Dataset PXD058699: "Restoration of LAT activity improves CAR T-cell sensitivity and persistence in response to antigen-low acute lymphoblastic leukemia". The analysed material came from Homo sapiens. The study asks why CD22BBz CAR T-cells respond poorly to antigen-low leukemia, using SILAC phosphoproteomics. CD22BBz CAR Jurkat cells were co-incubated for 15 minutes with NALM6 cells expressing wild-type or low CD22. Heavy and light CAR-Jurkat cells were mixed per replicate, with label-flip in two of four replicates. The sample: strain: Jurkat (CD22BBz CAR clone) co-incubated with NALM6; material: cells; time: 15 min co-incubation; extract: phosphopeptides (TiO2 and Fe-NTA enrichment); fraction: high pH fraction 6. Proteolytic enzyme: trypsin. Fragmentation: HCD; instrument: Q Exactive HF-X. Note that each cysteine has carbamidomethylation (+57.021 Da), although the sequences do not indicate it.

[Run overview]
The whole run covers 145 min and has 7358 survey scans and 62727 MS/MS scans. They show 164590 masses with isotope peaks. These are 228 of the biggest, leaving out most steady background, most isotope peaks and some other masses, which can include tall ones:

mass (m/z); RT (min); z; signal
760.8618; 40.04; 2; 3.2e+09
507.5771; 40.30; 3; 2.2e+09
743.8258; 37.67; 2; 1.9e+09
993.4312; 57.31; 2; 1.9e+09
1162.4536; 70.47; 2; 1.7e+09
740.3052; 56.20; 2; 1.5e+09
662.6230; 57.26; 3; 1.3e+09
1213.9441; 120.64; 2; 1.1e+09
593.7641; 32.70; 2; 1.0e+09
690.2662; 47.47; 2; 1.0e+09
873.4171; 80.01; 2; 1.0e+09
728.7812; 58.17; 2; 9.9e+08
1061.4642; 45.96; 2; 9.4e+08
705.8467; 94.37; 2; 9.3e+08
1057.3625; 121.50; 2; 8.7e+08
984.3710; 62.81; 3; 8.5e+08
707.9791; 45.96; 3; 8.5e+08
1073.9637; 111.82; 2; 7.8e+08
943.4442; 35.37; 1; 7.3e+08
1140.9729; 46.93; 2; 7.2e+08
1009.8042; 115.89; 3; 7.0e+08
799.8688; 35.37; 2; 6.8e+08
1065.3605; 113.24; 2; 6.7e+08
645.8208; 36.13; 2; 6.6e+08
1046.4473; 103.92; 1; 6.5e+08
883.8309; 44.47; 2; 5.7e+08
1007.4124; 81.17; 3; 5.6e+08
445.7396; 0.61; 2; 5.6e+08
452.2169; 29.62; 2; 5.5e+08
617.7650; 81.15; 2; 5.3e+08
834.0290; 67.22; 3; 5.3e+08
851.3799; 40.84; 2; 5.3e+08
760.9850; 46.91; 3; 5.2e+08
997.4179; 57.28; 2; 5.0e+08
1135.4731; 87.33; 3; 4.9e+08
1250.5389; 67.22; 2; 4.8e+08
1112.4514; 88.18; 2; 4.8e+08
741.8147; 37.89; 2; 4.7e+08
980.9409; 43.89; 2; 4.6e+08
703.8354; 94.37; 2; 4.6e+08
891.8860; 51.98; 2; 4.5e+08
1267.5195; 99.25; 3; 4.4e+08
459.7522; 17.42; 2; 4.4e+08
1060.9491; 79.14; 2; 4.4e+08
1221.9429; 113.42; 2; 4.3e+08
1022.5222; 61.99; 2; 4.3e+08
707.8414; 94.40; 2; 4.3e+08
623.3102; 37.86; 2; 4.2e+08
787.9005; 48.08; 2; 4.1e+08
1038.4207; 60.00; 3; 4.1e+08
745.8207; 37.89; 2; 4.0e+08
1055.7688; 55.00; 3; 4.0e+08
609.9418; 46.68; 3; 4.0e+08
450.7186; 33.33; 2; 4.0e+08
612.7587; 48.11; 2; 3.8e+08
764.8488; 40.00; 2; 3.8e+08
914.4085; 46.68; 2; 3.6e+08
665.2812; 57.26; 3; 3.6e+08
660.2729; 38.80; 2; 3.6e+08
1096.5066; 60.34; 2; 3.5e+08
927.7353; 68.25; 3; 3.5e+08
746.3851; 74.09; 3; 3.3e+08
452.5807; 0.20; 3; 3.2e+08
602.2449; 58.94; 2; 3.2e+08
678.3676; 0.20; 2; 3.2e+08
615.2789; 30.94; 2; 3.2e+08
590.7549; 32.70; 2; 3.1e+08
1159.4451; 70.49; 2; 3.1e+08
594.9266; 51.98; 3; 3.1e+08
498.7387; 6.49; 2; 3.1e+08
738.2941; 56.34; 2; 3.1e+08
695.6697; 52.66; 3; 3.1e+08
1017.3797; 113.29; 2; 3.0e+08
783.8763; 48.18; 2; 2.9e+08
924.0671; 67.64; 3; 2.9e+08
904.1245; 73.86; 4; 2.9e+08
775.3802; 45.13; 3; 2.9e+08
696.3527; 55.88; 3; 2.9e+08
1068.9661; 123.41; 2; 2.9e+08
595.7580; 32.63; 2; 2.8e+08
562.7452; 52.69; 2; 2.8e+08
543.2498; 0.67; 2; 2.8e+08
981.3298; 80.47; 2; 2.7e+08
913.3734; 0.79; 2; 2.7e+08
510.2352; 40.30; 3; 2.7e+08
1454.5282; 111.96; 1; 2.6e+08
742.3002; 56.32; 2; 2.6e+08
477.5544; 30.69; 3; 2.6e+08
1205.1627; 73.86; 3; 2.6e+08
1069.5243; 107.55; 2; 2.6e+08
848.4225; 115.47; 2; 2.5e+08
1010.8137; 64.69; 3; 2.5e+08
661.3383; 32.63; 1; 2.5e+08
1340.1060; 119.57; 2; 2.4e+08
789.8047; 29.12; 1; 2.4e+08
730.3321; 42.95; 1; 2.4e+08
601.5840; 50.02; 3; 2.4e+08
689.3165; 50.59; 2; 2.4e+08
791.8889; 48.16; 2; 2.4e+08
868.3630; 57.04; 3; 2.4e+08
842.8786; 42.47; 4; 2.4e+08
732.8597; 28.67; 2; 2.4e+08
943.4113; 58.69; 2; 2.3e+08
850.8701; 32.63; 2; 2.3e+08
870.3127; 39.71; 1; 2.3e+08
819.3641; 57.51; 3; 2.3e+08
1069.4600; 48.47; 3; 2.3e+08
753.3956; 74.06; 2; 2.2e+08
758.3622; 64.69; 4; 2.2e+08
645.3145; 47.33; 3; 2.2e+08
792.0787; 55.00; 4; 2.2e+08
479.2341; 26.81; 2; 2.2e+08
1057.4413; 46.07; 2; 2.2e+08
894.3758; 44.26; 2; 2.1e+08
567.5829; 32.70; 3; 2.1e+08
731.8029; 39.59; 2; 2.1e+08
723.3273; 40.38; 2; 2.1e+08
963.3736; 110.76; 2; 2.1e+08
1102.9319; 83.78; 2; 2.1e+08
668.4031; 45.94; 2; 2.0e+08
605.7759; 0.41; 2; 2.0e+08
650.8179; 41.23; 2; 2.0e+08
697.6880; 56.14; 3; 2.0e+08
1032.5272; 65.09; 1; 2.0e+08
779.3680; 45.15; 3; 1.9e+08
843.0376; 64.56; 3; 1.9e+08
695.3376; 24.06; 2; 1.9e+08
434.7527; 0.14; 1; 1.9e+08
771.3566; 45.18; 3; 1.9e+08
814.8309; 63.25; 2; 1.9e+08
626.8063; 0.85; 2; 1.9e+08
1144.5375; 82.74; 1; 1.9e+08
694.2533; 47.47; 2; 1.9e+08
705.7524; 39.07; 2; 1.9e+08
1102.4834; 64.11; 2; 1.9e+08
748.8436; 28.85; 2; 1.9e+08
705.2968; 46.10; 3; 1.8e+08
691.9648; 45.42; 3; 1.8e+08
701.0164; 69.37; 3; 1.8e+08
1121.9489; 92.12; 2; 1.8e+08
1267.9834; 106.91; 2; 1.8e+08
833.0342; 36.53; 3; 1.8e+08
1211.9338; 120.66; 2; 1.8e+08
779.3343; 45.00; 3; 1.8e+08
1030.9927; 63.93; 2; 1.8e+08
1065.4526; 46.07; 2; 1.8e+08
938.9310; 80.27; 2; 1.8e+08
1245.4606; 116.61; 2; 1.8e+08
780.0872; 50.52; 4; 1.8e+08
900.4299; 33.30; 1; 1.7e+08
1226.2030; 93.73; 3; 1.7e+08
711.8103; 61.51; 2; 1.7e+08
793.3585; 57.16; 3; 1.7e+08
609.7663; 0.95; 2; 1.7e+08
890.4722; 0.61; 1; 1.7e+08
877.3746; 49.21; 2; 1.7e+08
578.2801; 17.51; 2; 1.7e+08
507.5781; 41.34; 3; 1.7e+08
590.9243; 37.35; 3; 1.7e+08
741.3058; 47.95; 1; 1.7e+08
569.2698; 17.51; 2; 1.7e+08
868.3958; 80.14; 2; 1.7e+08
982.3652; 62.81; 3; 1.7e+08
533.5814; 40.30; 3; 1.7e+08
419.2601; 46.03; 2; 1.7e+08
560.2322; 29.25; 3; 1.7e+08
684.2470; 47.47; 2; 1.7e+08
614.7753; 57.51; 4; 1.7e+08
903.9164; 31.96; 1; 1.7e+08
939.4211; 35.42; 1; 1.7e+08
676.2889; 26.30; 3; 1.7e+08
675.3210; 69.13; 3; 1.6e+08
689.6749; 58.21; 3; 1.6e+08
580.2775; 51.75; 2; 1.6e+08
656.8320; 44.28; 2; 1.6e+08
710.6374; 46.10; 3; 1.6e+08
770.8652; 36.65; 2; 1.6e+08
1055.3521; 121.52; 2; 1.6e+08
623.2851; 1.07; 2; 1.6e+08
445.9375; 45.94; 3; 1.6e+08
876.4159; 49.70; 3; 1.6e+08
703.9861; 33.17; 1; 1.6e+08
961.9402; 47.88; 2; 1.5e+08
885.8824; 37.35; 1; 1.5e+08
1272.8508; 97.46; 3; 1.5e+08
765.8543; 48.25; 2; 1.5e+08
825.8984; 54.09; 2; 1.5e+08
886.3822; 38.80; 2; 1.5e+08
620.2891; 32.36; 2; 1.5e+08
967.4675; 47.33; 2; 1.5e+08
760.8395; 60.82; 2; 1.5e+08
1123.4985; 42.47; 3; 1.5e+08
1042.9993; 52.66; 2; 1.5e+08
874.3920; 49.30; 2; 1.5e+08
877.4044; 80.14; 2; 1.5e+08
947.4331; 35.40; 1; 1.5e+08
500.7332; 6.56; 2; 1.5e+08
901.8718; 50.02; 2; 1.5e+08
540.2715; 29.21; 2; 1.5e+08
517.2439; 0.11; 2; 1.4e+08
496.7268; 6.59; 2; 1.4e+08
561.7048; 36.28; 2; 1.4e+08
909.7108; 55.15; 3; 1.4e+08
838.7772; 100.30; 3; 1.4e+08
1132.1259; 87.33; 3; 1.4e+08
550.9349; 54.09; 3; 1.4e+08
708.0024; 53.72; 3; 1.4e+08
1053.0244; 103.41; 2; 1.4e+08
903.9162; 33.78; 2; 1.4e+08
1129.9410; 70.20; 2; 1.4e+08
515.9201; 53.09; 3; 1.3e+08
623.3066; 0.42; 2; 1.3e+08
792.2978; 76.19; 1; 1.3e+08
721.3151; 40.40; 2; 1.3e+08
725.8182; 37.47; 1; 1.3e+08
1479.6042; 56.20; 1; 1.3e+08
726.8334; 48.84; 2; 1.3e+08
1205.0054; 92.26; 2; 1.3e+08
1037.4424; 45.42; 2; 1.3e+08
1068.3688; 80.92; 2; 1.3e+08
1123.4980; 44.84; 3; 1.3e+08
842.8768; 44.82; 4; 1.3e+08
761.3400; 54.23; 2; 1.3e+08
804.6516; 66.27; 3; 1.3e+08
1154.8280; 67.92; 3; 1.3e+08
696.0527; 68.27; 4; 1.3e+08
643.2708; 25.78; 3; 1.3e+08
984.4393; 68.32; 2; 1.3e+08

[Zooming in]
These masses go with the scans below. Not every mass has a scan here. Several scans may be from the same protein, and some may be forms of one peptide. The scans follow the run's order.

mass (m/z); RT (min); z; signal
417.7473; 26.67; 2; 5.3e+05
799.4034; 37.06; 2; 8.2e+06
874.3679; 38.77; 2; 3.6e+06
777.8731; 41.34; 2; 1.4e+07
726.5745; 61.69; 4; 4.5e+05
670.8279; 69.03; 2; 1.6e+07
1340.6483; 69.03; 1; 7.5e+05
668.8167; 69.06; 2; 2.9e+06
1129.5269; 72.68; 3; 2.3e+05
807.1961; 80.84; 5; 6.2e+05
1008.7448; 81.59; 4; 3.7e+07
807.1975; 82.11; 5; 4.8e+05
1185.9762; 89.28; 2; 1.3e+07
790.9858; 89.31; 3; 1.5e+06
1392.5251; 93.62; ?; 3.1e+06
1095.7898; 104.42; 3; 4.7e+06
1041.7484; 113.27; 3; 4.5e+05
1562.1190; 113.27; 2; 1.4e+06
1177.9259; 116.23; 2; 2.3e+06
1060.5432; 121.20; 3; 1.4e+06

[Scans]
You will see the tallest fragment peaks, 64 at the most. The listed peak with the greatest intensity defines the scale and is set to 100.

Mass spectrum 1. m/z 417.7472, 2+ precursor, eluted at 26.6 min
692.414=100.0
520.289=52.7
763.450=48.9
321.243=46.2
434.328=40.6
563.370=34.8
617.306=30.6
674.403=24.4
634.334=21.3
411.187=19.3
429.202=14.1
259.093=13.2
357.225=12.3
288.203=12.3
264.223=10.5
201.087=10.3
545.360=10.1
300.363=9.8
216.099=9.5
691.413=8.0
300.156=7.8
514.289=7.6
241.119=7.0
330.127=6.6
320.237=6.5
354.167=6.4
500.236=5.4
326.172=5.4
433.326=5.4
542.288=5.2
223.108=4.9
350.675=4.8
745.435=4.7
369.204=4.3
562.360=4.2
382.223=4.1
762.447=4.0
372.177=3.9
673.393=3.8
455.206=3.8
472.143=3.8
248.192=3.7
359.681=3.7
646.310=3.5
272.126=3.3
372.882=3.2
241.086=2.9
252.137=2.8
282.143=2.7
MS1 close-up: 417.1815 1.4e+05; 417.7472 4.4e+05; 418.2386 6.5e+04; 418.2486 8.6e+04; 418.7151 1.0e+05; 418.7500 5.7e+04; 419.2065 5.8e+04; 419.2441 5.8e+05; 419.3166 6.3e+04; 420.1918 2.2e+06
Proposed peptide: AAEEIGIK[Label:2H(4)] (99%)
Fragment ions: 201.087 [AE internal], 259.093 [EE internal], 264.223 [y2], 272.126 [b3], 282.143 [EIG-H2O internal], 300.156 [EIG internal], 321.243 [y3], 330.127 [AEE internal], 354.167 [EEI-H2O internal], 372.177 [EEI internal], 434.328 [y4], 545.360 [y5-H2O], 563.370 [y5], 674.403 [y6-H2O], 692.414 [y6], 745.435 [y7-H2O], 763.450 [y7]

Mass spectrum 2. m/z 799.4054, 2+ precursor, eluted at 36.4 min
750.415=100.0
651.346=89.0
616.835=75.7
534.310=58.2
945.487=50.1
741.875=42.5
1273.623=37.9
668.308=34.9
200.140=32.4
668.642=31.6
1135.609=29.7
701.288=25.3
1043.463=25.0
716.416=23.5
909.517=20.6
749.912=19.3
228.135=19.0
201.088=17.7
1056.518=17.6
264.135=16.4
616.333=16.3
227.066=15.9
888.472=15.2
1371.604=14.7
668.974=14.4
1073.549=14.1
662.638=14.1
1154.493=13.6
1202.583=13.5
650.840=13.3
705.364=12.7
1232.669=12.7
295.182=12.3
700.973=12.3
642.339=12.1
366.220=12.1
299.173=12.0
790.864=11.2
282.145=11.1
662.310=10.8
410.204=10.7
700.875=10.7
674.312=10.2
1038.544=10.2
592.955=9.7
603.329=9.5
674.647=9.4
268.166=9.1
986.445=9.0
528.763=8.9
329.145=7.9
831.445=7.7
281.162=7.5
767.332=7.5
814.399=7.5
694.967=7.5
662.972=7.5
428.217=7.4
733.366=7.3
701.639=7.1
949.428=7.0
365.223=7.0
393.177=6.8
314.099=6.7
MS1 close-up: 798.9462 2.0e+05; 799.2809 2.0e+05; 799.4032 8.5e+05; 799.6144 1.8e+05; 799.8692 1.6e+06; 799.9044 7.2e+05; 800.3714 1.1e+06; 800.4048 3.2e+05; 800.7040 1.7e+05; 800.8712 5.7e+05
Proposed peptide: VVS[Phospho]PPEPEK[Label:2H(4)]EEAAK[Label:2H(4)] (80%)
Fragment ions: 268.166 [b3-H3PO4], 365.223 [b4-H3PO4], 616.835 [y11++], 651.346 [y12-H3PO4++], 700.875 [y13-H3PO4++], 750.415 [prec-H3PO4++], 909.517 [y8], 1038.544 [y9], 1135.609 [y10], 1232.669 [y11]

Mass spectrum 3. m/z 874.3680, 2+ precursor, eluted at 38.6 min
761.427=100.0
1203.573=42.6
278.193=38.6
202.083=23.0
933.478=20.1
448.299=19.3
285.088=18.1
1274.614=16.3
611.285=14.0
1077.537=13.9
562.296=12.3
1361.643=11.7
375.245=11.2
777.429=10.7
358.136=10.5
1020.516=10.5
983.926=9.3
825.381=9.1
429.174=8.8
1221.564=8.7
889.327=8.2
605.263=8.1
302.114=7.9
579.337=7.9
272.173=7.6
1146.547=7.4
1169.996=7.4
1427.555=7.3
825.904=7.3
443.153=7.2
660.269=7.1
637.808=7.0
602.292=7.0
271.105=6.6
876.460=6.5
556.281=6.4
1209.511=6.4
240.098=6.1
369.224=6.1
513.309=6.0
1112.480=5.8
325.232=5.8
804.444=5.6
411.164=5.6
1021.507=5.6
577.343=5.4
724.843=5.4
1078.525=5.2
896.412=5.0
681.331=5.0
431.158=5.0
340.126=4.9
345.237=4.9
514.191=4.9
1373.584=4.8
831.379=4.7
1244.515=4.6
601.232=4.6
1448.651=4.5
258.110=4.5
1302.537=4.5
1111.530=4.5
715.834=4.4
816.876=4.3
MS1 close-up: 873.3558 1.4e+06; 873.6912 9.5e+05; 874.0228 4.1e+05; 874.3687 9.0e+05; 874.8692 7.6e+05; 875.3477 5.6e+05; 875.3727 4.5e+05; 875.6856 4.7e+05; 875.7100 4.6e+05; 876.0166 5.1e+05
Proposed peptide: NSSSAGS[Phospho]GSGDPSEGLPR[Label:13C(6)] (99%)
Fragment ions: 202.083 [b2], 271.105 [b3-H2O], 278.193 [y2], 358.136 [b4-H2O], 429.174 [b5-H2O], 448.299 [y4], 577.343 [y5], 602.292 [y13-H3PO4++], 637.808 [y14-H3PO4++], 681.331 [y15-H3PO4++], 724.843 [y16-H3PO4++], 761.427 [y7], 825.381 [prec-H3PO4++], 876.460 [y8], 889.327 [b11-H3PO4], 933.478 [y9], 1020.516 [y10], 1077.537 [y11], 1146.547 [y12-H3PO4], 1203.573 [y13-H3PO4], 1274.614 [y14-H3PO4], 1361.643 [y15-H3PO4]

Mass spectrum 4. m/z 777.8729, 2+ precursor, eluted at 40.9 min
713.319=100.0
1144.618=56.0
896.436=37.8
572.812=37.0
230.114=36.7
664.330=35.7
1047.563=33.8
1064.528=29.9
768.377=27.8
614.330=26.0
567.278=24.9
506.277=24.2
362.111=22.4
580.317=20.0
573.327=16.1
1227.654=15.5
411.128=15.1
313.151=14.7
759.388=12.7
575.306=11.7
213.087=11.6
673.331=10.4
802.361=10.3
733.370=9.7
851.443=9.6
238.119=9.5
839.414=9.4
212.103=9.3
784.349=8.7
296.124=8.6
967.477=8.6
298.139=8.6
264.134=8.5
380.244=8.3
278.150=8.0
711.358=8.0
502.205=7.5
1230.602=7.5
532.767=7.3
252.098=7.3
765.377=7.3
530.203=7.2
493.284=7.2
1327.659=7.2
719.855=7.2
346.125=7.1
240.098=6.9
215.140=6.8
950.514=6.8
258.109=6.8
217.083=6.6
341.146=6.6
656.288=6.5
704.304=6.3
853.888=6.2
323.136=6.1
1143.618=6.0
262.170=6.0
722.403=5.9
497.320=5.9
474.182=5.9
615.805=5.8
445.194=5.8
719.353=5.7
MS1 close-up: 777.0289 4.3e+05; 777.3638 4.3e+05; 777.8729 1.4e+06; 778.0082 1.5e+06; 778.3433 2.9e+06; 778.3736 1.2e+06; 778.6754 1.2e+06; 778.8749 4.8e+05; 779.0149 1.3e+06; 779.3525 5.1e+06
Proposed peptide: TQT[Phospho]PPVEENVTQK[Label:2H(4)] (99%)
Fragment ions: 212.103 [b2-H2O], 213.087 [b2-NH3], 230.114 [b2], 262.170 [y2-NH3], 313.151 [b3-H3PO4], 380.244 [y3], 411.128 [b3], 572.812 [y10++], 614.330 [y11-H3PO4++], 704.304 [b6], 722.403 [y6], 851.443 [y7], 950.514 [y8], 1047.563 [y9], 1144.618 [y10], 1227.654 [y11-H3PO4]

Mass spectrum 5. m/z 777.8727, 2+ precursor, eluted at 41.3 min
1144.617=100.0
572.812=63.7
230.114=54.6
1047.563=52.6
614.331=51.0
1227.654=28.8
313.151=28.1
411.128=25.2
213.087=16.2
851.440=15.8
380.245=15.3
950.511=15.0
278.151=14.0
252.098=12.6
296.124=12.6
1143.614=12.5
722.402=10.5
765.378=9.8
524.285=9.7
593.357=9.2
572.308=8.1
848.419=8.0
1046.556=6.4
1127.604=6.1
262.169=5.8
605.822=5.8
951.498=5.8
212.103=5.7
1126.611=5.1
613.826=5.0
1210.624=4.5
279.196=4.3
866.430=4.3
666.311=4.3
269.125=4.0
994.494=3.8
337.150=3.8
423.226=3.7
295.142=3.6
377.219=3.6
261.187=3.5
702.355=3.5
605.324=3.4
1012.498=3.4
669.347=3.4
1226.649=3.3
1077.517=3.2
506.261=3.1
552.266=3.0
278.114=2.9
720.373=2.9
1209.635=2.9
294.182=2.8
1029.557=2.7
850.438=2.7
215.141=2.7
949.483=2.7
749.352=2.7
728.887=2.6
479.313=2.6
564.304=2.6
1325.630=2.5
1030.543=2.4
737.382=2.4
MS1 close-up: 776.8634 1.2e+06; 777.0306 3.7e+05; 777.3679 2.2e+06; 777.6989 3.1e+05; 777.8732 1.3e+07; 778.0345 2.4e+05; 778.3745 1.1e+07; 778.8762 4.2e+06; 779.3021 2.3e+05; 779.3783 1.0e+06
The same precursor as scan 4 and at about the same time. Recurring here: that scan's b3, y3, y6, y7, y8, y9, y10 and y10++.
Proposed peptide: TQT[Phospho]PPVEENVTQK[Label:2H(4)] (99%)
Fragment ions: 212.103 [b2-H2O], 213.087 [b2-NH3], 230.114 [b2], 261.187 [y2-H2O], 262.169 [y2-NH3], 279.196 [y2], 294.182 [PPV internal], 313.151 [b3-H3PO4], 380.245 [y3], 411.128 [b3], 423.226 [PPVE internal], 479.313 [y4], 524.285 [y9++], 552.266 [PPVEE internal], 564.304 [y10-NH3++], 572.812 [y10++], 593.357 [y5], 614.331 [y11-H3PO4++], 666.311 [PPVEEN internal], 722.402 [y6], 728.887 [prec-H3PO4++], 851.440 [y7], 950.511 [y8], 1029.557 [y9-H2O], 1030.543 [y9-NH3], 1047.563 [y9], 1077.517 [b10-H3PO4], 1126.611 [y10-H2O], 1127.604 [y10-H2O isotope], 1144.617 [y10], 1227.654 [y11-H3PO4], 1325.630 [y11]

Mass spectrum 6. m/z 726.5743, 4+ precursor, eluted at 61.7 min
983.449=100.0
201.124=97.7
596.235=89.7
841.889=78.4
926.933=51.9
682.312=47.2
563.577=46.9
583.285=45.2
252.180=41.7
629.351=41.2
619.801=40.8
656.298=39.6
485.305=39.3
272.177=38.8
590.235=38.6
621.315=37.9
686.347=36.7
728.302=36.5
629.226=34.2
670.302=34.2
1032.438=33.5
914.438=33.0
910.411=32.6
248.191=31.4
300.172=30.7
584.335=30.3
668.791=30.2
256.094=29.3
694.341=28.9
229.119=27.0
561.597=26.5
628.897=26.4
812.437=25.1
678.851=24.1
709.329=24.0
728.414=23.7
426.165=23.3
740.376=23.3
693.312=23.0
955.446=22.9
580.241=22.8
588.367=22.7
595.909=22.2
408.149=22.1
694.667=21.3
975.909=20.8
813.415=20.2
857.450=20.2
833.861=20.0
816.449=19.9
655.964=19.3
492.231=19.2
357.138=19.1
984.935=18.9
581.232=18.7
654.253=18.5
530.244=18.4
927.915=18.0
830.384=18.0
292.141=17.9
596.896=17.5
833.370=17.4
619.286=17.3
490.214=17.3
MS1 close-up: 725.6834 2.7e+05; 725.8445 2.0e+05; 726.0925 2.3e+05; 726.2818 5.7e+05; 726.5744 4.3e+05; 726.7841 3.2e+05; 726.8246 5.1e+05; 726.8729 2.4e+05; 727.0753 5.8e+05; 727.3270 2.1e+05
Proposed peptide: LWQGHHATESEHSLS[Phospho]PADLGSPAS[Phospho]PK[Label:2H(4)] (65%); else LWQGHHATESEHS[Phospho]LSPADLGSPAS[Phospho]PK[Label:2H(4)] (15%); else LWQGHHATES[Phospho]EHSLSPADLGSPAS[Phospho]PK[Label:2H(4)] (10%)
The fragments leave the site open.
Fragment ions for the first candidate: 248.191 [y2], 272.177 [a2], 292.141 [y5++], 300.172 [b2], 485.305 [y5-H3PO4], 583.285 [y5], 629.351 [y7-H3PO4], 670.302 [y6], 693.312 [y13-H2O++], 709.329 [y7-H2O], 830.384 [b23+++], 841.889 [b15-H3PO4++], 857.450 [y9-H3PO4], 914.438 [b8-NH3], 955.446 [y9], 983.449 [b18-H3PO4++], 1032.438 [b18++]

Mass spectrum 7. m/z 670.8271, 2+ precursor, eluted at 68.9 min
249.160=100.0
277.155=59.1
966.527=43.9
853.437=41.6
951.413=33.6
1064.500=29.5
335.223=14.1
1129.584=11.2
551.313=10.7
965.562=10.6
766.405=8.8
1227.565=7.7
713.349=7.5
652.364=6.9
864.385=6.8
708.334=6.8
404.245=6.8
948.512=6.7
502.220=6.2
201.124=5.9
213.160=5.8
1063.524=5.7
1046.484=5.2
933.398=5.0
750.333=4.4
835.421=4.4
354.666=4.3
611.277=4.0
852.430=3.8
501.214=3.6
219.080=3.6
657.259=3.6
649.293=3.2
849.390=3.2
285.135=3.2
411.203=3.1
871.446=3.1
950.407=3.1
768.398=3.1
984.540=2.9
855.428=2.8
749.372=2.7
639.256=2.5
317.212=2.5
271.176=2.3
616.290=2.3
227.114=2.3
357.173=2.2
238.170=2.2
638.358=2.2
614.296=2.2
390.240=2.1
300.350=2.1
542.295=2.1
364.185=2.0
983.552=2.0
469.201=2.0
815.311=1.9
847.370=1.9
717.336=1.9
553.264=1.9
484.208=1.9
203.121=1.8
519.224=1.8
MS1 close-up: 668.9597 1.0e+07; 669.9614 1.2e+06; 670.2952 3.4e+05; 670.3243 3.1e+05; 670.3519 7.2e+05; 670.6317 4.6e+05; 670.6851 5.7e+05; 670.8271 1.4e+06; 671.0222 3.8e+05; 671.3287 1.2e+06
Proposed peptide: IYISNTFS[Phospho]PSK[Label:2H(4)] (99%)
Fragment ions: 201.124 [IS internal], 238.170 [y2], 249.160 [a2], 277.155 [b2], 317.212 [y3-H2O], 335.223 [y3], 364.185 [YIS internal], 390.240 [b3], 404.245 [y4-H3PO4], 484.208 [y4-H2O], 502.220 [y4], 551.313 [y5-H3PO4], 649.293 [y5], 652.364 [y6-H3PO4], 750.333 [y6], 766.405 [y7-H3PO4], 853.437 [y8-H3PO4], 864.385 [y7], 933.398 [y8-H2O], 951.413 [y8], 966.527 [y9-H3PO4], 1046.484 [y9-H2O], 1064.500 [y9], 1129.584 [y10-H3PO4], 1227.565 [y10]

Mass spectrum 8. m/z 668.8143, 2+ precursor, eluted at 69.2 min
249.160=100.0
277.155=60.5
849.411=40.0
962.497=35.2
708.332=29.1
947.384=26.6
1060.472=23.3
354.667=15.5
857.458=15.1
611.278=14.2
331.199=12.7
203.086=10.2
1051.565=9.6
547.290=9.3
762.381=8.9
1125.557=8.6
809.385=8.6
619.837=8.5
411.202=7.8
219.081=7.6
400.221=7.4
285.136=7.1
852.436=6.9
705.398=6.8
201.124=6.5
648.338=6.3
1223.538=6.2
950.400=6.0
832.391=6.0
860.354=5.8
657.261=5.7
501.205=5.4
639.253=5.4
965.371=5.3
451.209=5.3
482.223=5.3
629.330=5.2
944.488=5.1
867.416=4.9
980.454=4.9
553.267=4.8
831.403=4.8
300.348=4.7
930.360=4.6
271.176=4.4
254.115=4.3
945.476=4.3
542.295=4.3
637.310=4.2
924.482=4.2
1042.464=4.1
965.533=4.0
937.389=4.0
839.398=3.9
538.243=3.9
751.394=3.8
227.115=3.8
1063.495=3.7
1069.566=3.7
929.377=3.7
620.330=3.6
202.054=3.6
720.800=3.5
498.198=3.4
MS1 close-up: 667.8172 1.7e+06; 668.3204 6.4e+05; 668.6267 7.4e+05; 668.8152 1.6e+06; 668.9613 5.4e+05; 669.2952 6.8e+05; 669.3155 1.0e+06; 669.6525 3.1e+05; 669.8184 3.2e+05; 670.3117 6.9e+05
Compared with scan 7, this peptide measures about 4.03 Da lighter. Recurring here: that scan's b2. Moved by the same mass: that scan's y3 to 331.199, y4 to 498.198, y7 to 860.354, y8 to 947.384, y9 to 1060.472.
Proposed peptide: IYISNTFS[Phospho]PSK (99%)
Fragment ions: 201.124 [IS internal], 249.160 [a2], 277.155 [b2], 331.199 [y3], 400.221 [y4-H3PO4], 498.198 [y4], 547.290 [y5-H3PO4], 648.338 [y6-H3PO4], 762.381 [y7-H3PO4], 849.411 [y8-H3PO4], 860.354 [y7], 929.377 [y8-H2O], 930.360 [y8-NH3], 947.384 [y8], 962.497 [y9-H3PO4], 1042.464 [y9-H2O], 1060.472 [y9], 1125.557 [y10-H3PO4], 1223.538 [y10]

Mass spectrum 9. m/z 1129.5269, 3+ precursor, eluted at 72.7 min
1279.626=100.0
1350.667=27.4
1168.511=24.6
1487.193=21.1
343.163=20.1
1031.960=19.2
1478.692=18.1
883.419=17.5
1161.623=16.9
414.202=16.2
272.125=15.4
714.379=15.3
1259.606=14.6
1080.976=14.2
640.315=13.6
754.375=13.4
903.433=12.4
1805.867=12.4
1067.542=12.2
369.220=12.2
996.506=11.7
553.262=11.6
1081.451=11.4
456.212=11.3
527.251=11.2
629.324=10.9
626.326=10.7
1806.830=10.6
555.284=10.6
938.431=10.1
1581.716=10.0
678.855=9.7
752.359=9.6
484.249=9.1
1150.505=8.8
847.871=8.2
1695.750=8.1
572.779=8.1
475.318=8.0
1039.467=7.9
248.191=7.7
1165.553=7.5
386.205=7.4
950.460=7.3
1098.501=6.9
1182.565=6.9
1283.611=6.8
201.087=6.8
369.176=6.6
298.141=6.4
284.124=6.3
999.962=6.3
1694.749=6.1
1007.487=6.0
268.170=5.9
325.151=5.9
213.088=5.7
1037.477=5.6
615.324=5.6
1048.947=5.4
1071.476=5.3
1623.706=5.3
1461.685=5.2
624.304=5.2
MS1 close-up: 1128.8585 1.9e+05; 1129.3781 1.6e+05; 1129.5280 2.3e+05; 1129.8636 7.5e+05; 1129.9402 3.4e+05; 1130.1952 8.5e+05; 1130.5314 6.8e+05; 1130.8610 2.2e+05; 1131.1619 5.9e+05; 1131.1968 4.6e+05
Proposed peptide: AAEAAPPTQEAQGETEPTEQAPDALEQAADTSR[Label:13C(6)] (99%)
Fragment ions: 201.087 [AE internal], 213.088 [PD internal], 268.170 [y2], 272.125 [b3], 284.124 [APD internal], 325.151 [b4-H2O], 343.163 [b4], 369.176 [y7-NH3++], 369.220 [y3], 386.205 [a5], 414.202 [b5], 456.212 [PTQE internal], 484.249 [y4], 527.251 [PTQEA internal], 553.262 [PPTQE internal], 555.284 [y5], 624.304 [PPTQEA internal], 626.326 [y6], 640.315 [y12++], 754.375 [y7], 883.419 [y8], 903.433 [y17++], 996.506 [y9], 1037.477 [b11], 1067.542 [y10], 1165.553 [b12], 1182.565 [y11], 1279.626 [y12], 1350.667 [y13], 1461.685 [y14-NH3], 1478.692 [y14], 1487.193 [y28++], 1581.716 [b16], 1805.867 [y17]

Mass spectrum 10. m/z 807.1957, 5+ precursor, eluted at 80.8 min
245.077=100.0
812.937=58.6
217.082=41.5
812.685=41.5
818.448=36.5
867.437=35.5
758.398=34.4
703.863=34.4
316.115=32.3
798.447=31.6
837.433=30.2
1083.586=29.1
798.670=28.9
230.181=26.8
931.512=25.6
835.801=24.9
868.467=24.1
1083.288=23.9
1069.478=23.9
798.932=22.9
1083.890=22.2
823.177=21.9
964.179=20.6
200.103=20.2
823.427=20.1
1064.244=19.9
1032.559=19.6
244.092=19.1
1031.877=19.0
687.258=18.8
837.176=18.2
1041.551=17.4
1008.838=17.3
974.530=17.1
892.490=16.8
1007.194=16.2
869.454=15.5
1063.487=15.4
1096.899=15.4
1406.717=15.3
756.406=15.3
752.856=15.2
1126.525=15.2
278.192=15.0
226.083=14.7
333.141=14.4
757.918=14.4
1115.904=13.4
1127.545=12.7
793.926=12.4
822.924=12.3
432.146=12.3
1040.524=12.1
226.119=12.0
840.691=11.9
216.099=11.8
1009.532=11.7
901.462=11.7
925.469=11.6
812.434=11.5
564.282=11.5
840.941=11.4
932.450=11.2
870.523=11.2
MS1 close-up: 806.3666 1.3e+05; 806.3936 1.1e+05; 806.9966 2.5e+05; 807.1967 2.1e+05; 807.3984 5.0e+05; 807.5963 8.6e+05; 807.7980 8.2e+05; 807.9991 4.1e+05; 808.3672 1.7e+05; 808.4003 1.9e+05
Proposed peptide: DEAQNEGPATESEAPLK[Label:2H(4)]EDGLLPK[Label:2H(4)]PLS[Phospho]SGGEEEEK[Label:2H(4)]PR[Label:13C(6)] (85%)
Fragment ions: 217.082 [a2], 226.083 [GGE-H2O internal], 226.119 [GPA internal], 244.092 [GGE internal], 245.077 [b2], 278.192 [y2], 316.115 [b3], 564.282 [y10++], 687.258 [b6], 703.863 [y13-H3PO4++], 752.856 [y13++], 818.448 [y15-H3PO4++], 867.437 [y15++], 868.467 [y23+++], 964.179 [y26+++], 1007.194 [y27+++], 1040.524 [y9], 1096.899 [y30+++], 1115.904 [y31+++], 1406.717 [y13-H3PO4]

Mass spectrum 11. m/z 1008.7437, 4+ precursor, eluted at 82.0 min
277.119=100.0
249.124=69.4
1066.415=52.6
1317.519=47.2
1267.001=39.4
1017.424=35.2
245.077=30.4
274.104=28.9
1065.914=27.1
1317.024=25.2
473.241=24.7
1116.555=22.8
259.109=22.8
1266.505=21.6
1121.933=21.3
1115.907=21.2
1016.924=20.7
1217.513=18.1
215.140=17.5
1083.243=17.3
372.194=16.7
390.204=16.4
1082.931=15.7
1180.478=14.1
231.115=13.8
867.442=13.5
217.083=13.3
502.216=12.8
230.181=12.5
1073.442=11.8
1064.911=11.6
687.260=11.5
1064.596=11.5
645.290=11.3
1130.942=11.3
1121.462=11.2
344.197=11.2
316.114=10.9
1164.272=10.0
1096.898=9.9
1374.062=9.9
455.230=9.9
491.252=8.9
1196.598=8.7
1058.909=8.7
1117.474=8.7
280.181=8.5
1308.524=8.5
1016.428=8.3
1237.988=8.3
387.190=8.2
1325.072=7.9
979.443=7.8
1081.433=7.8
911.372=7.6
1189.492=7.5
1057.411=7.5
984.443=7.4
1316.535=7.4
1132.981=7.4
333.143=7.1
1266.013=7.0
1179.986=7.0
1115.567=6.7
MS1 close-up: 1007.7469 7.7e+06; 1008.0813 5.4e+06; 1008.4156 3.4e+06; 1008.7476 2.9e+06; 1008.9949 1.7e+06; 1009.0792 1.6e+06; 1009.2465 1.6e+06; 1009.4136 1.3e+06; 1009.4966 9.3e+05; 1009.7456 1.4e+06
Proposed peptide: no reliable match

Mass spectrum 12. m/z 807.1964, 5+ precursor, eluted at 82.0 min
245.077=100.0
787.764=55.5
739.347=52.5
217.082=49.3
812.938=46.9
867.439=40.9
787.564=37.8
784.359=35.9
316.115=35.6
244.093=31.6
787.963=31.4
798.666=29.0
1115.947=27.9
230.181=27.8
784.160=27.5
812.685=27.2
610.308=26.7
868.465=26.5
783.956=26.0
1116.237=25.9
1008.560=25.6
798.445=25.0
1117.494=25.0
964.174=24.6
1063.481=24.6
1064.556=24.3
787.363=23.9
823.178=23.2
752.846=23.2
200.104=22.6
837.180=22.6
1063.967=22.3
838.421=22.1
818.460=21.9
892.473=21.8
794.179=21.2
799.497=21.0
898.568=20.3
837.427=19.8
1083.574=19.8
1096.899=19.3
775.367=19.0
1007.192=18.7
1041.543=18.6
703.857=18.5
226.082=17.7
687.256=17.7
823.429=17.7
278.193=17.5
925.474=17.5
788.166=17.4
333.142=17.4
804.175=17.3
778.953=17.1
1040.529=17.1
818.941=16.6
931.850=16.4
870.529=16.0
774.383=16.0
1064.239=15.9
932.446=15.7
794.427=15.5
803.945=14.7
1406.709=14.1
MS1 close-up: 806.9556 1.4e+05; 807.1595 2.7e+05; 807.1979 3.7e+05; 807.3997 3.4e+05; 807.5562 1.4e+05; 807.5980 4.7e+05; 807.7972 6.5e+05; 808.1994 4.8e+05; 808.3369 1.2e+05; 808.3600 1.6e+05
Proposed peptide: DEAQNEGPATESEAPLK[Label:2H(4)]EDGLLPK[Label:2H(4)]PLSS[Phospho]GGEEEEK[Label:2H(4)]PR[Label:13C(6)] (45%); else DEAQNEGPATESEAPLK[Label:2H(4)]EDGLLPK[Label:2H(4)]PLS[Phospho]SGGEEEEK[Label:2H(4)]PR[Label:13C(6)] (45%)
The fragments leave the site open.
Fragment ions for the first candidate: 217.082 [a2], 226.082 [GGE-H2O internal], 244.093 [GGE internal], 245.077 [b2], 278.193 [y2], 316.115 [b3], 687.256 [b6], 703.857 [y13-H3PO4++], 752.846 [y13++], 818.460 [y15-H3PO4++], 867.439 [y15++], 868.465 [y23+++], 964.174 [y26+++], 1007.192 [y27+++], 1040.529 [y9], 1064.556 [y29+++], 1096.899 [y30+++], 1406.709 [y13-H3PO4]

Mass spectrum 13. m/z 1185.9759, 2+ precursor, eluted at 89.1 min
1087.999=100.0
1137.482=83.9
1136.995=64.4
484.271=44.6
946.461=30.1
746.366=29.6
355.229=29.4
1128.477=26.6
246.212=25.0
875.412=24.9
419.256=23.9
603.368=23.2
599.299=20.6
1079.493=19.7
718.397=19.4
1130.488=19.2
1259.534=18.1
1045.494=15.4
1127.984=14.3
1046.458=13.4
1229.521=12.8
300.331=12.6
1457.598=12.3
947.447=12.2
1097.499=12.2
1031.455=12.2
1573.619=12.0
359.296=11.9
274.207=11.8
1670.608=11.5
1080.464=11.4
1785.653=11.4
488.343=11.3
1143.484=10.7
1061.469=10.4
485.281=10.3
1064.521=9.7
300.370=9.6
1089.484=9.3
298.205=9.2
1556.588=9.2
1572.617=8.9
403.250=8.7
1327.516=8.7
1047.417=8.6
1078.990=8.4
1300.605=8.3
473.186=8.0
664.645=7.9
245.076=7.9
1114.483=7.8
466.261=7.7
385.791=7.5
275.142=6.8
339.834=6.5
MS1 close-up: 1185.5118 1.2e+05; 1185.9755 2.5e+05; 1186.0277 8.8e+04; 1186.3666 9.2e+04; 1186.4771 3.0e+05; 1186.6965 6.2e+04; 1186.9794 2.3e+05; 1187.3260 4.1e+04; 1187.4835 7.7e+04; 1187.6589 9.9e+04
Proposed peptide: LK[Label:2H(4)]LEDDS[Phospho]EES[Phospho]DAEFDEGFK[Label:2H(4)] (99%)
Fragment ions: 245.076 [ED internal], 246.212 [b2], 298.205 [y2], 355.229 [y3], 359.296 [b3], 466.261 [y4-H2O], 484.271 [y4], 488.343 [b4], 599.299 [y5], 603.368 [b5], 718.397 [b6], 746.366 [y6], 875.412 [y7], 946.461 [y8], 1045.494 [b9-H3PO4], 1061.469 [y9], 1080.464 [y18-H3PO4++], 1130.488 [y10-H3PO4], 1136.995 [prec-H3PO4++], 1143.484 [b9], 1259.534 [y11-H3PO4], 1327.516 [b11-H3PO4], 1670.608 [y14-H3PO4], 1785.653 [y15-H3PO4]

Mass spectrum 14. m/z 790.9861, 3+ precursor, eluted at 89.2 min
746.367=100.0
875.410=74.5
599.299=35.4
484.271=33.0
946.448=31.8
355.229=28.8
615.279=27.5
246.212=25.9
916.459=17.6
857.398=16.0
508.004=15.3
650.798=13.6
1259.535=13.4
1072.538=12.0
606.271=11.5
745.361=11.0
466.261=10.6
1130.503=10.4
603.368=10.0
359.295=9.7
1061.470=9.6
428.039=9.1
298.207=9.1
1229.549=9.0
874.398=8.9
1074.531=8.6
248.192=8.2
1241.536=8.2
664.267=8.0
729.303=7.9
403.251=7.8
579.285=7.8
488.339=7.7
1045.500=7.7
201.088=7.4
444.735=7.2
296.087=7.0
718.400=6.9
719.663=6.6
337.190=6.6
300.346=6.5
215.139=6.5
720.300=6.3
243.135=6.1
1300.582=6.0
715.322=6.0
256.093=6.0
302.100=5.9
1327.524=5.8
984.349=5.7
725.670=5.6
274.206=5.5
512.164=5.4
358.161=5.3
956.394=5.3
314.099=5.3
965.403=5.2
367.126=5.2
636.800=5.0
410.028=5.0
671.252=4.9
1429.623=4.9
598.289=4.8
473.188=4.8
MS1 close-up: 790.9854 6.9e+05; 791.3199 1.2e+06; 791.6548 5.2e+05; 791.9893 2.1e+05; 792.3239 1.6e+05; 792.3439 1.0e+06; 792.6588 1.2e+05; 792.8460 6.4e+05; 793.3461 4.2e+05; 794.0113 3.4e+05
The same neutral mass as scan 13, at another charge and at about the same time. Shared peaks include scan 13's y2, y3, y4, y5, y6, y7, y8 and y9.
Proposed peptide: LK[Label:2H(4)]LEDDS[Phospho]EES[Phospho]DAEFDEGFK[Label:2H(4)] (99%)
Fragment ions: 201.088 [AE internal], 215.139 [LE-CO internal], 243.135 [LE internal], 246.212 [b2], 298.207 [y2], 302.100 [DEG internal], 355.229 [y3], 358.161 [LED internal], 359.295 [b3], 466.261 [y4-H2O], 473.188 [LEDD internal], 484.271 [y4], 488.339 [b4], 599.299 [y5], 603.368 [b5], 664.267 [b11-H3PO4++], 718.400 [b6], 746.367 [y6], 857.398 [y7-H2O], 875.410 [y7], 916.459 [b8-H3PO4], 946.448 [y8], 1045.500 [b9-H3PO4], 1061.470 [y9], 1130.503 [y10-H3PO4], 1259.535 [y11-H3PO4], 1327.524 [b11-H3PO4]

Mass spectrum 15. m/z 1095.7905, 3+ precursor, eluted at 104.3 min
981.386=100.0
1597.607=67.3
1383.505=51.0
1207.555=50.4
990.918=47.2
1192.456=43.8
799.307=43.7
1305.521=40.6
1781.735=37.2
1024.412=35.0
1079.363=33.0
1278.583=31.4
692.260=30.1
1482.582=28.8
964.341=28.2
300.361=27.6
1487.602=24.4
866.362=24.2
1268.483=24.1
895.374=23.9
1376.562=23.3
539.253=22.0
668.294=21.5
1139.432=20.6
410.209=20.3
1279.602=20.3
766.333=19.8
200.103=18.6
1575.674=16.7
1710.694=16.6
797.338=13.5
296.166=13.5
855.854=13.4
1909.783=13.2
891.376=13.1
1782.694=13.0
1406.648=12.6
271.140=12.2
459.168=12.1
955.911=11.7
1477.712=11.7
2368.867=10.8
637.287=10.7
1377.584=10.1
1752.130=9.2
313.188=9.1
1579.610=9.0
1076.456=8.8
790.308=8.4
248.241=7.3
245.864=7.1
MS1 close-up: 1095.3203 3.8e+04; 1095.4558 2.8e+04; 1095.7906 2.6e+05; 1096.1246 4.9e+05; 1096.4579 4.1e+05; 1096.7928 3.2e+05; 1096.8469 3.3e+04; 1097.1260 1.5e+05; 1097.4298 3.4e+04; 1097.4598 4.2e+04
Proposed peptide: R[Label:13C(6)]SEEEEEEDEDVDLAQALLDS[Phospho]EEENDR[Label:13C(6)] (99%)
Fragment ions: 200.103 [AQ internal], 271.140 [AQA internal], 296.166 [y2], 313.188 [LAQ internal], 410.209 [y3], 539.253 [y4], 637.287 [b5], 668.294 [y5], 692.260 [b11++], 766.333 [b6], 790.308 [b13-H2O++], 797.338 [y6], 799.307 [b13++], 855.854 [b14++], 866.362 [y7-H3PO4], 891.376 [b15++], 895.374 [b7], 964.341 [y7], 981.386 [y8-H3PO4], 990.918 [b17++], 1024.412 [b8], 1079.363 [y8], 1139.432 [b9], 1192.456 [y9], 1207.555 [y10-H3PO4], 1268.483 [b10], 1278.583 [y11-H3PO4], 1305.521 [y10], 1376.562 [y11], 1383.505 [b11], 1406.648 [y12-H3PO4], 1482.582 [b12], 1487.602 [y12-NH3], 1575.674 [y13], 1579.610 [b13-H2O], 1597.607 [b13], 1710.694 [b14], 1781.735 [b15], 1909.783 [b16]

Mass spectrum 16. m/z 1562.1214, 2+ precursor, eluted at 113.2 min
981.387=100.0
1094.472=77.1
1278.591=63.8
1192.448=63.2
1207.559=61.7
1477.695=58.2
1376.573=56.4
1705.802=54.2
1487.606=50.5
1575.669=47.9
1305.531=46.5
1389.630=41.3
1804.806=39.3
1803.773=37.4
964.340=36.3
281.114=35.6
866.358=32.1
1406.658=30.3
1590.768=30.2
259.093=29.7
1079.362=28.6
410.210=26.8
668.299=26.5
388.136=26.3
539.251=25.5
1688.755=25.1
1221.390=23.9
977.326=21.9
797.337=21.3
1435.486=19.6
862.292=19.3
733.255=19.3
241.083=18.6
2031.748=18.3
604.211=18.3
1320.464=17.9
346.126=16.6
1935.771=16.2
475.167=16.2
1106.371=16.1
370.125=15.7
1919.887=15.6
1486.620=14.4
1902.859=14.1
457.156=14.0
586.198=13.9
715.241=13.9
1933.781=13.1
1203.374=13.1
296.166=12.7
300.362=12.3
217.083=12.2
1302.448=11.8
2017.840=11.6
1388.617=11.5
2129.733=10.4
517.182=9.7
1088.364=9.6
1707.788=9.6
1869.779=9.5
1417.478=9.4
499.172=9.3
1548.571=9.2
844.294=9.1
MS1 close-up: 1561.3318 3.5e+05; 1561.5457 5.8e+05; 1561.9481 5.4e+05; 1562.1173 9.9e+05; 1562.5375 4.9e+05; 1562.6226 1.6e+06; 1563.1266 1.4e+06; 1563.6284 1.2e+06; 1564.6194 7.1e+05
Against scan 15, this peptide measures about 162.12 Da lighter. The peaks in common include that scan's y5, y6, y7, y8, y9, y10, y11 and y13. Shifted by that mass: scan 15's b5 to 475.167 (b4 here), b6 to 604.211 (b5 here), b7 to 733.255 (b6 here), b8 to 862.292 (b7 here), b9 to 977.326 (b8 here).
Proposed peptide: SEEEEEEDEDVDLAQALLDS[Phospho]EEENDR[Label:13C(6)] (99%)
Fragment ions: 217.083 [b2], 241.083 [EE-H2O internal], 259.093 [EE internal], 296.166 [y2], 346.126 [b3], 370.125 [EEE-H2O internal], 388.136 [EEE internal], 410.210 [y3], 457.156 [b4-H2O], 475.167 [b4], 517.182 [EEEE internal], 539.251 [y4], 586.198 [b5-H2O], 604.211 [b5], 668.299 [y5], 715.241 [b6-H2O], 733.255 [b6], 797.337 [y6], 844.294 [b7-H2O], 862.292 [b7], 866.358 [y7-H3PO4], 964.340 [y7], 977.326 [b8], 981.387 [y8-H3PO4], 1079.362 [y8], 1088.364 [b9-H2O], 1094.472 [y9-H3PO4], 1106.371 [b9], 1192.448 [y9], 1203.374 [b10-H2O], 1207.559 [y10-H3PO4], 1221.390 [b10], 1278.591 [y11-H3PO4], 1302.448 [b11-H2O], 1305.531 [y10], 1320.464 [b11], 1376.573 [y11], 1406.658 [y12-H3PO4], 1417.478 [b12-H2O], 1435.486 [b12], 1477.695 [y13-H3PO4], 1486.620 [y12-H2O], 1487.606 [y12-NH3], 1548.571 [b13], 1575.669 [y13], 1590.768 [y14-H3PO4], 1688.755 [y14], 1705.802 [y15-H3PO4], 1803.773 [y15], 1902.859 [y16], 1919.887 [y17-H3PO4]

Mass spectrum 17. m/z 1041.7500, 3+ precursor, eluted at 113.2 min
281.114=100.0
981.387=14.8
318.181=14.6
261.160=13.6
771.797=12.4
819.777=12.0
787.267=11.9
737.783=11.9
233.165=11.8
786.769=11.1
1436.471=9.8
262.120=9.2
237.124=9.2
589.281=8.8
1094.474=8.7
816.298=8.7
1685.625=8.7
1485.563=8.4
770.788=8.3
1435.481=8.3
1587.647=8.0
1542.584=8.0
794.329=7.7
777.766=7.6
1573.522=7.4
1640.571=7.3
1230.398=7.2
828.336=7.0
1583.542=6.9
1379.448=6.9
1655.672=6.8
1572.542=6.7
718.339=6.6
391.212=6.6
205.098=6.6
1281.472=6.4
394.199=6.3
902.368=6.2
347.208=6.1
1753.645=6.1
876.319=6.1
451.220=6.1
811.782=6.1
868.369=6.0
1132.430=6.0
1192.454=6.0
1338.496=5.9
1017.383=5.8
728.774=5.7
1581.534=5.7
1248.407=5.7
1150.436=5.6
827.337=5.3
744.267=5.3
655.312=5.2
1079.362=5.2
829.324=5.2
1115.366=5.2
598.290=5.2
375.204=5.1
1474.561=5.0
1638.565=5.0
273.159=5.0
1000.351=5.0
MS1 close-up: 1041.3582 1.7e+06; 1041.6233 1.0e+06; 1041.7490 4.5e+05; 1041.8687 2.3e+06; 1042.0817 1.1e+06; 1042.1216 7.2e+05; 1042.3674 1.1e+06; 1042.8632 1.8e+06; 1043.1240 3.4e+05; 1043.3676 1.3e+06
Same neutral mass as scan 16, at another charge and at about the same time. Recurring here: that scan's b12, y8 and y9.
Proposed peptide: SEEEEEEDEDVDLAQALLDS[Phospho]EEENDR[Label:13C(6)] (60%)
Fragment ions: 981.387 [y8-H3PO4], 1079.362 [y8], 1094.474 [y9-H3PO4], 1192.454 [y9], 1435.481 [b12]

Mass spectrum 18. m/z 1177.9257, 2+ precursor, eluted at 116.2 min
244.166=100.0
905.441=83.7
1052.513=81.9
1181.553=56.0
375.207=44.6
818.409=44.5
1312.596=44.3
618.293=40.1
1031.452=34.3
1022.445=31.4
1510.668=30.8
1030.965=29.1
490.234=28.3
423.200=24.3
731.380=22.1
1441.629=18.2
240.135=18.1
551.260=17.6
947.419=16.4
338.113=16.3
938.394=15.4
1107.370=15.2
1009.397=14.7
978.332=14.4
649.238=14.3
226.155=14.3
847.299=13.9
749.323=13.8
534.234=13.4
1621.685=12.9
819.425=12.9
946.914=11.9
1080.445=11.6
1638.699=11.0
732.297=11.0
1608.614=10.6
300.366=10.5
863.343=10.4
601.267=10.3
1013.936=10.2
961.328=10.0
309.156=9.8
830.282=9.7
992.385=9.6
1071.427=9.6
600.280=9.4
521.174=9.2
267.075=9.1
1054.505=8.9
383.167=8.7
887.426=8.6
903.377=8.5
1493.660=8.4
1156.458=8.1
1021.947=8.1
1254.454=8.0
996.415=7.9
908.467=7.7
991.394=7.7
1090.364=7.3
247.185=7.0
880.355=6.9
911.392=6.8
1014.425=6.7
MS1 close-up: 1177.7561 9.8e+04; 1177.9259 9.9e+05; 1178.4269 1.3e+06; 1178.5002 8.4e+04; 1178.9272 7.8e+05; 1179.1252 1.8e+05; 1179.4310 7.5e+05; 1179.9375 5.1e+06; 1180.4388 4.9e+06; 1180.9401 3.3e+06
Proposed peptide: S[Phospho]VAS[Phospho]NQS[Phospho]EMEFSSLQDMPK (90%)
Fragment ions: 226.155 [y2-H2O], 240.135 [b3-H3PO4], 244.166 [y2], 267.075 [b2], 338.113 [b3], 375.207 [y3], 490.234 [y4], 521.174 [b5-H3PO4], 600.280 [y5-H2O], 601.267 [y5-NH3], 618.293 [y5], 649.238 [b6-H3PO4], 731.380 [y6], 818.409 [y7], 887.426 [y8-H2O], 905.441 [y8], 1052.513 [y9], 1181.553 [y10], 1312.596 [y11], 1441.629 [y12], 1510.668 [y13-H3PO4]

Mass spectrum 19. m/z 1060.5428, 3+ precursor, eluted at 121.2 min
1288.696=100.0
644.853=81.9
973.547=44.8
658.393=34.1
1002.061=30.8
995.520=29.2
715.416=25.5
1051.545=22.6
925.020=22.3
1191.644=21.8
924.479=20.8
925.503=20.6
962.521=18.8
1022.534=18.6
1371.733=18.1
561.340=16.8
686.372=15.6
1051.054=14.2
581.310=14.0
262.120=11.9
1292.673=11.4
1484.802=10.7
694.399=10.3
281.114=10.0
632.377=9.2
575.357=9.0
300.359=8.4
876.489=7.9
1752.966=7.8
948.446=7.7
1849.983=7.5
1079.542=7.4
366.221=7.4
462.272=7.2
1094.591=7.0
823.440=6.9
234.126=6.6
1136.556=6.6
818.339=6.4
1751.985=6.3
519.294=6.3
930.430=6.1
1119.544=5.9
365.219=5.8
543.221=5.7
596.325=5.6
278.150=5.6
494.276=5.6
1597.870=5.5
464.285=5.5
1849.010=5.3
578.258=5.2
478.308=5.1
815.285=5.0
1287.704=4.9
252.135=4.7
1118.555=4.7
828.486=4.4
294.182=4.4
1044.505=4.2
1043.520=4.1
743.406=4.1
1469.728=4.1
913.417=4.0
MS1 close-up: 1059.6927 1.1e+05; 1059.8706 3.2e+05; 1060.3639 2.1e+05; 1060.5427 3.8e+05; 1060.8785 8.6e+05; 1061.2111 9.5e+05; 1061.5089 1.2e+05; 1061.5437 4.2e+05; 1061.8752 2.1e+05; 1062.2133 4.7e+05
Proposed peptide: NFSGTASTSLLGPPPGLLT[Phospho]PPVATELSQNAR[Label:13C(6)] (99%)
Fragment ions: 234.126 [a2], 252.135 [GPP internal], 262.120 [b2], 294.182 [PPV internal], 365.219 [LGPP internal], 366.221 [y3], 462.272 [PPPGL internal], 494.276 [y4], 575.357 [PPPGLL internal], 578.258 [b6], 581.310 [y5], 596.325 [y11++], 644.853 [y12++], 686.372 [y13-H3PO4++], 694.399 [y6], 823.440 [y7], 876.489 [y17-H3PO4++], 924.479 [y8], 925.020 [y18-H3PO4++], 948.446 [b10-H2O], 973.547 [y19-H3PO4++], 995.520 [y9], 1002.061 [y20-H3PO4++], 1022.534 [y19++], 1051.054 [y20++], 1051.545 [a11], 1079.542 [b11], 1094.591 [y10], 1118.555 [b12-H2O], 1119.544 [b12-NH3], 1136.556 [b12], 1191.644 [y11], 1288.696 [y12], 1292.673 [y25-H2O++], 1371.733 [y13-H3PO4], 1469.728 [y13], 1484.802 [y14-H3PO4], 1751.985 [y17-H3PO4], 1849.010 [y18-H3PO4]

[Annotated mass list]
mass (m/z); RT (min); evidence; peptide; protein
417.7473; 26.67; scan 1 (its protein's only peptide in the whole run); AAEEIGIK[Label:2H(4)]; MTHFD1 (rests on one peptide)
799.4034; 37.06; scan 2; VVS[Phospho]PPEPEK[Label:2H(4)]EEAAK[Label:2H(4)] (uncertain); CCAR2, if the peptide is right
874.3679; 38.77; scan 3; NSSSAGS[Phospho]GSGDPSEGLPR[Label:13C(6)]; DCAF11 (or a close relative)
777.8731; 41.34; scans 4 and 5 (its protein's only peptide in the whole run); TQT[Phospho]PPVEENVTQK[Label:2H(4)]; METTL2B (rests on one peptide)
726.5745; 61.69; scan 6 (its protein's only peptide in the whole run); LWQGHHATESEHSLS[Phospho]PADLGSPAS[Phospho]PK[Label:2H(4)] (site uncertain); NAB1 (rests on one peptide)
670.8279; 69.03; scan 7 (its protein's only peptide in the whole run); IYISNTFS[Phospho]PSK[Label:2H(4)]; SMARCD2 (rests on one peptide)
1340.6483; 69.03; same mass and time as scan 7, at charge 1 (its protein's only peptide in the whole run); IYISNTFS[Phospho]PSK[Label:2H(4)]; SMARCD2 (rests on one peptide)
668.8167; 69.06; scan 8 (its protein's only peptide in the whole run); IYISNTFS[Phospho]PSK; SMARCD2 (rests on one peptide)
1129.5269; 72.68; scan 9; AAEAAPPTQEAQGETEPTEQAPDALEQAADTSR[Label:13C(6)]; CCAR2
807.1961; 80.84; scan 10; DEAQNEGPATESEAPLK[Label:2H(4)]EDGLLPK[Label:2H(4)]PLS[Phospho]SGGEEEEK[Label:2H(4)]PR[Label:13C(6)]; CCAR2
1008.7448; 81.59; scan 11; unknown; -
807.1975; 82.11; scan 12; DEAQNEGPATESEAPLK[Label:2H(4)]EDGLLPK[Label:2H(4)]PLSS[Phospho]GGEEEEK[Label:2H(4)]PR[Label:13C(6)] (site uncertain); CCAR2
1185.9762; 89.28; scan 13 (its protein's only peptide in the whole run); LK[Label:2H(4)]LEDDS[Phospho]EES[Phospho]DAEFDEGFK[Label:2H(4)]; ERCC6 (rests on one peptide)
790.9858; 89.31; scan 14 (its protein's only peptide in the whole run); LK[Label:2H(4)]LEDDS[Phospho]EES[Phospho]DAEFDEGFK[Label:2H(4)]; ERCC6 (rests on one peptide)
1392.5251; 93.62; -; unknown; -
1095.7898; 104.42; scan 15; R[Label:13C(6)]SEEEEEEDEDVDLAQALLDS[Phospho]EEENDR[Label:13C(6)]; DCAF11
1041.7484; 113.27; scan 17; SEEEEEEDEDVDLAQALLDS[Phospho]EEENDR[Label:13C(6)] (uncertain); DCAF11, if the peptide is right
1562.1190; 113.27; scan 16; SEEEEEEDEDVDLAQALLDS[Phospho]EEENDR[Label:13C(6)]; DCAF11
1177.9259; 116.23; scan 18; S[Phospho]VAS[Phospho]NQS[Phospho]EMEFSSLQDMPK; CCAR2
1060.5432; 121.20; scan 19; NFSGTASTSLLGPPPGLLT[Phospho]PPVATELSQNAR[Label:13C(6)]; CCAR2

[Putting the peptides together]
- Scans 3, 15 and 16: 3 peptides of Isoform 2 of DDB1- and CUL4-associated factor 11 (DCAF11, Q8TEB1-2). These scans cover residues 5-22 and 29-55 of its 520 residues. 1 of the peptides could also come from a close relative. Scan 17 may belong here too.
- Scans 9, 10, 12, 18 and 19: 4 peptides of Cell cycle and apoptosis regulator protein 2 (CCAR2, Q8N163). These scans cover residues 17-47, 447-479, 600-636 and 675-693 of its 923 residues. Scan 2 may belong here too.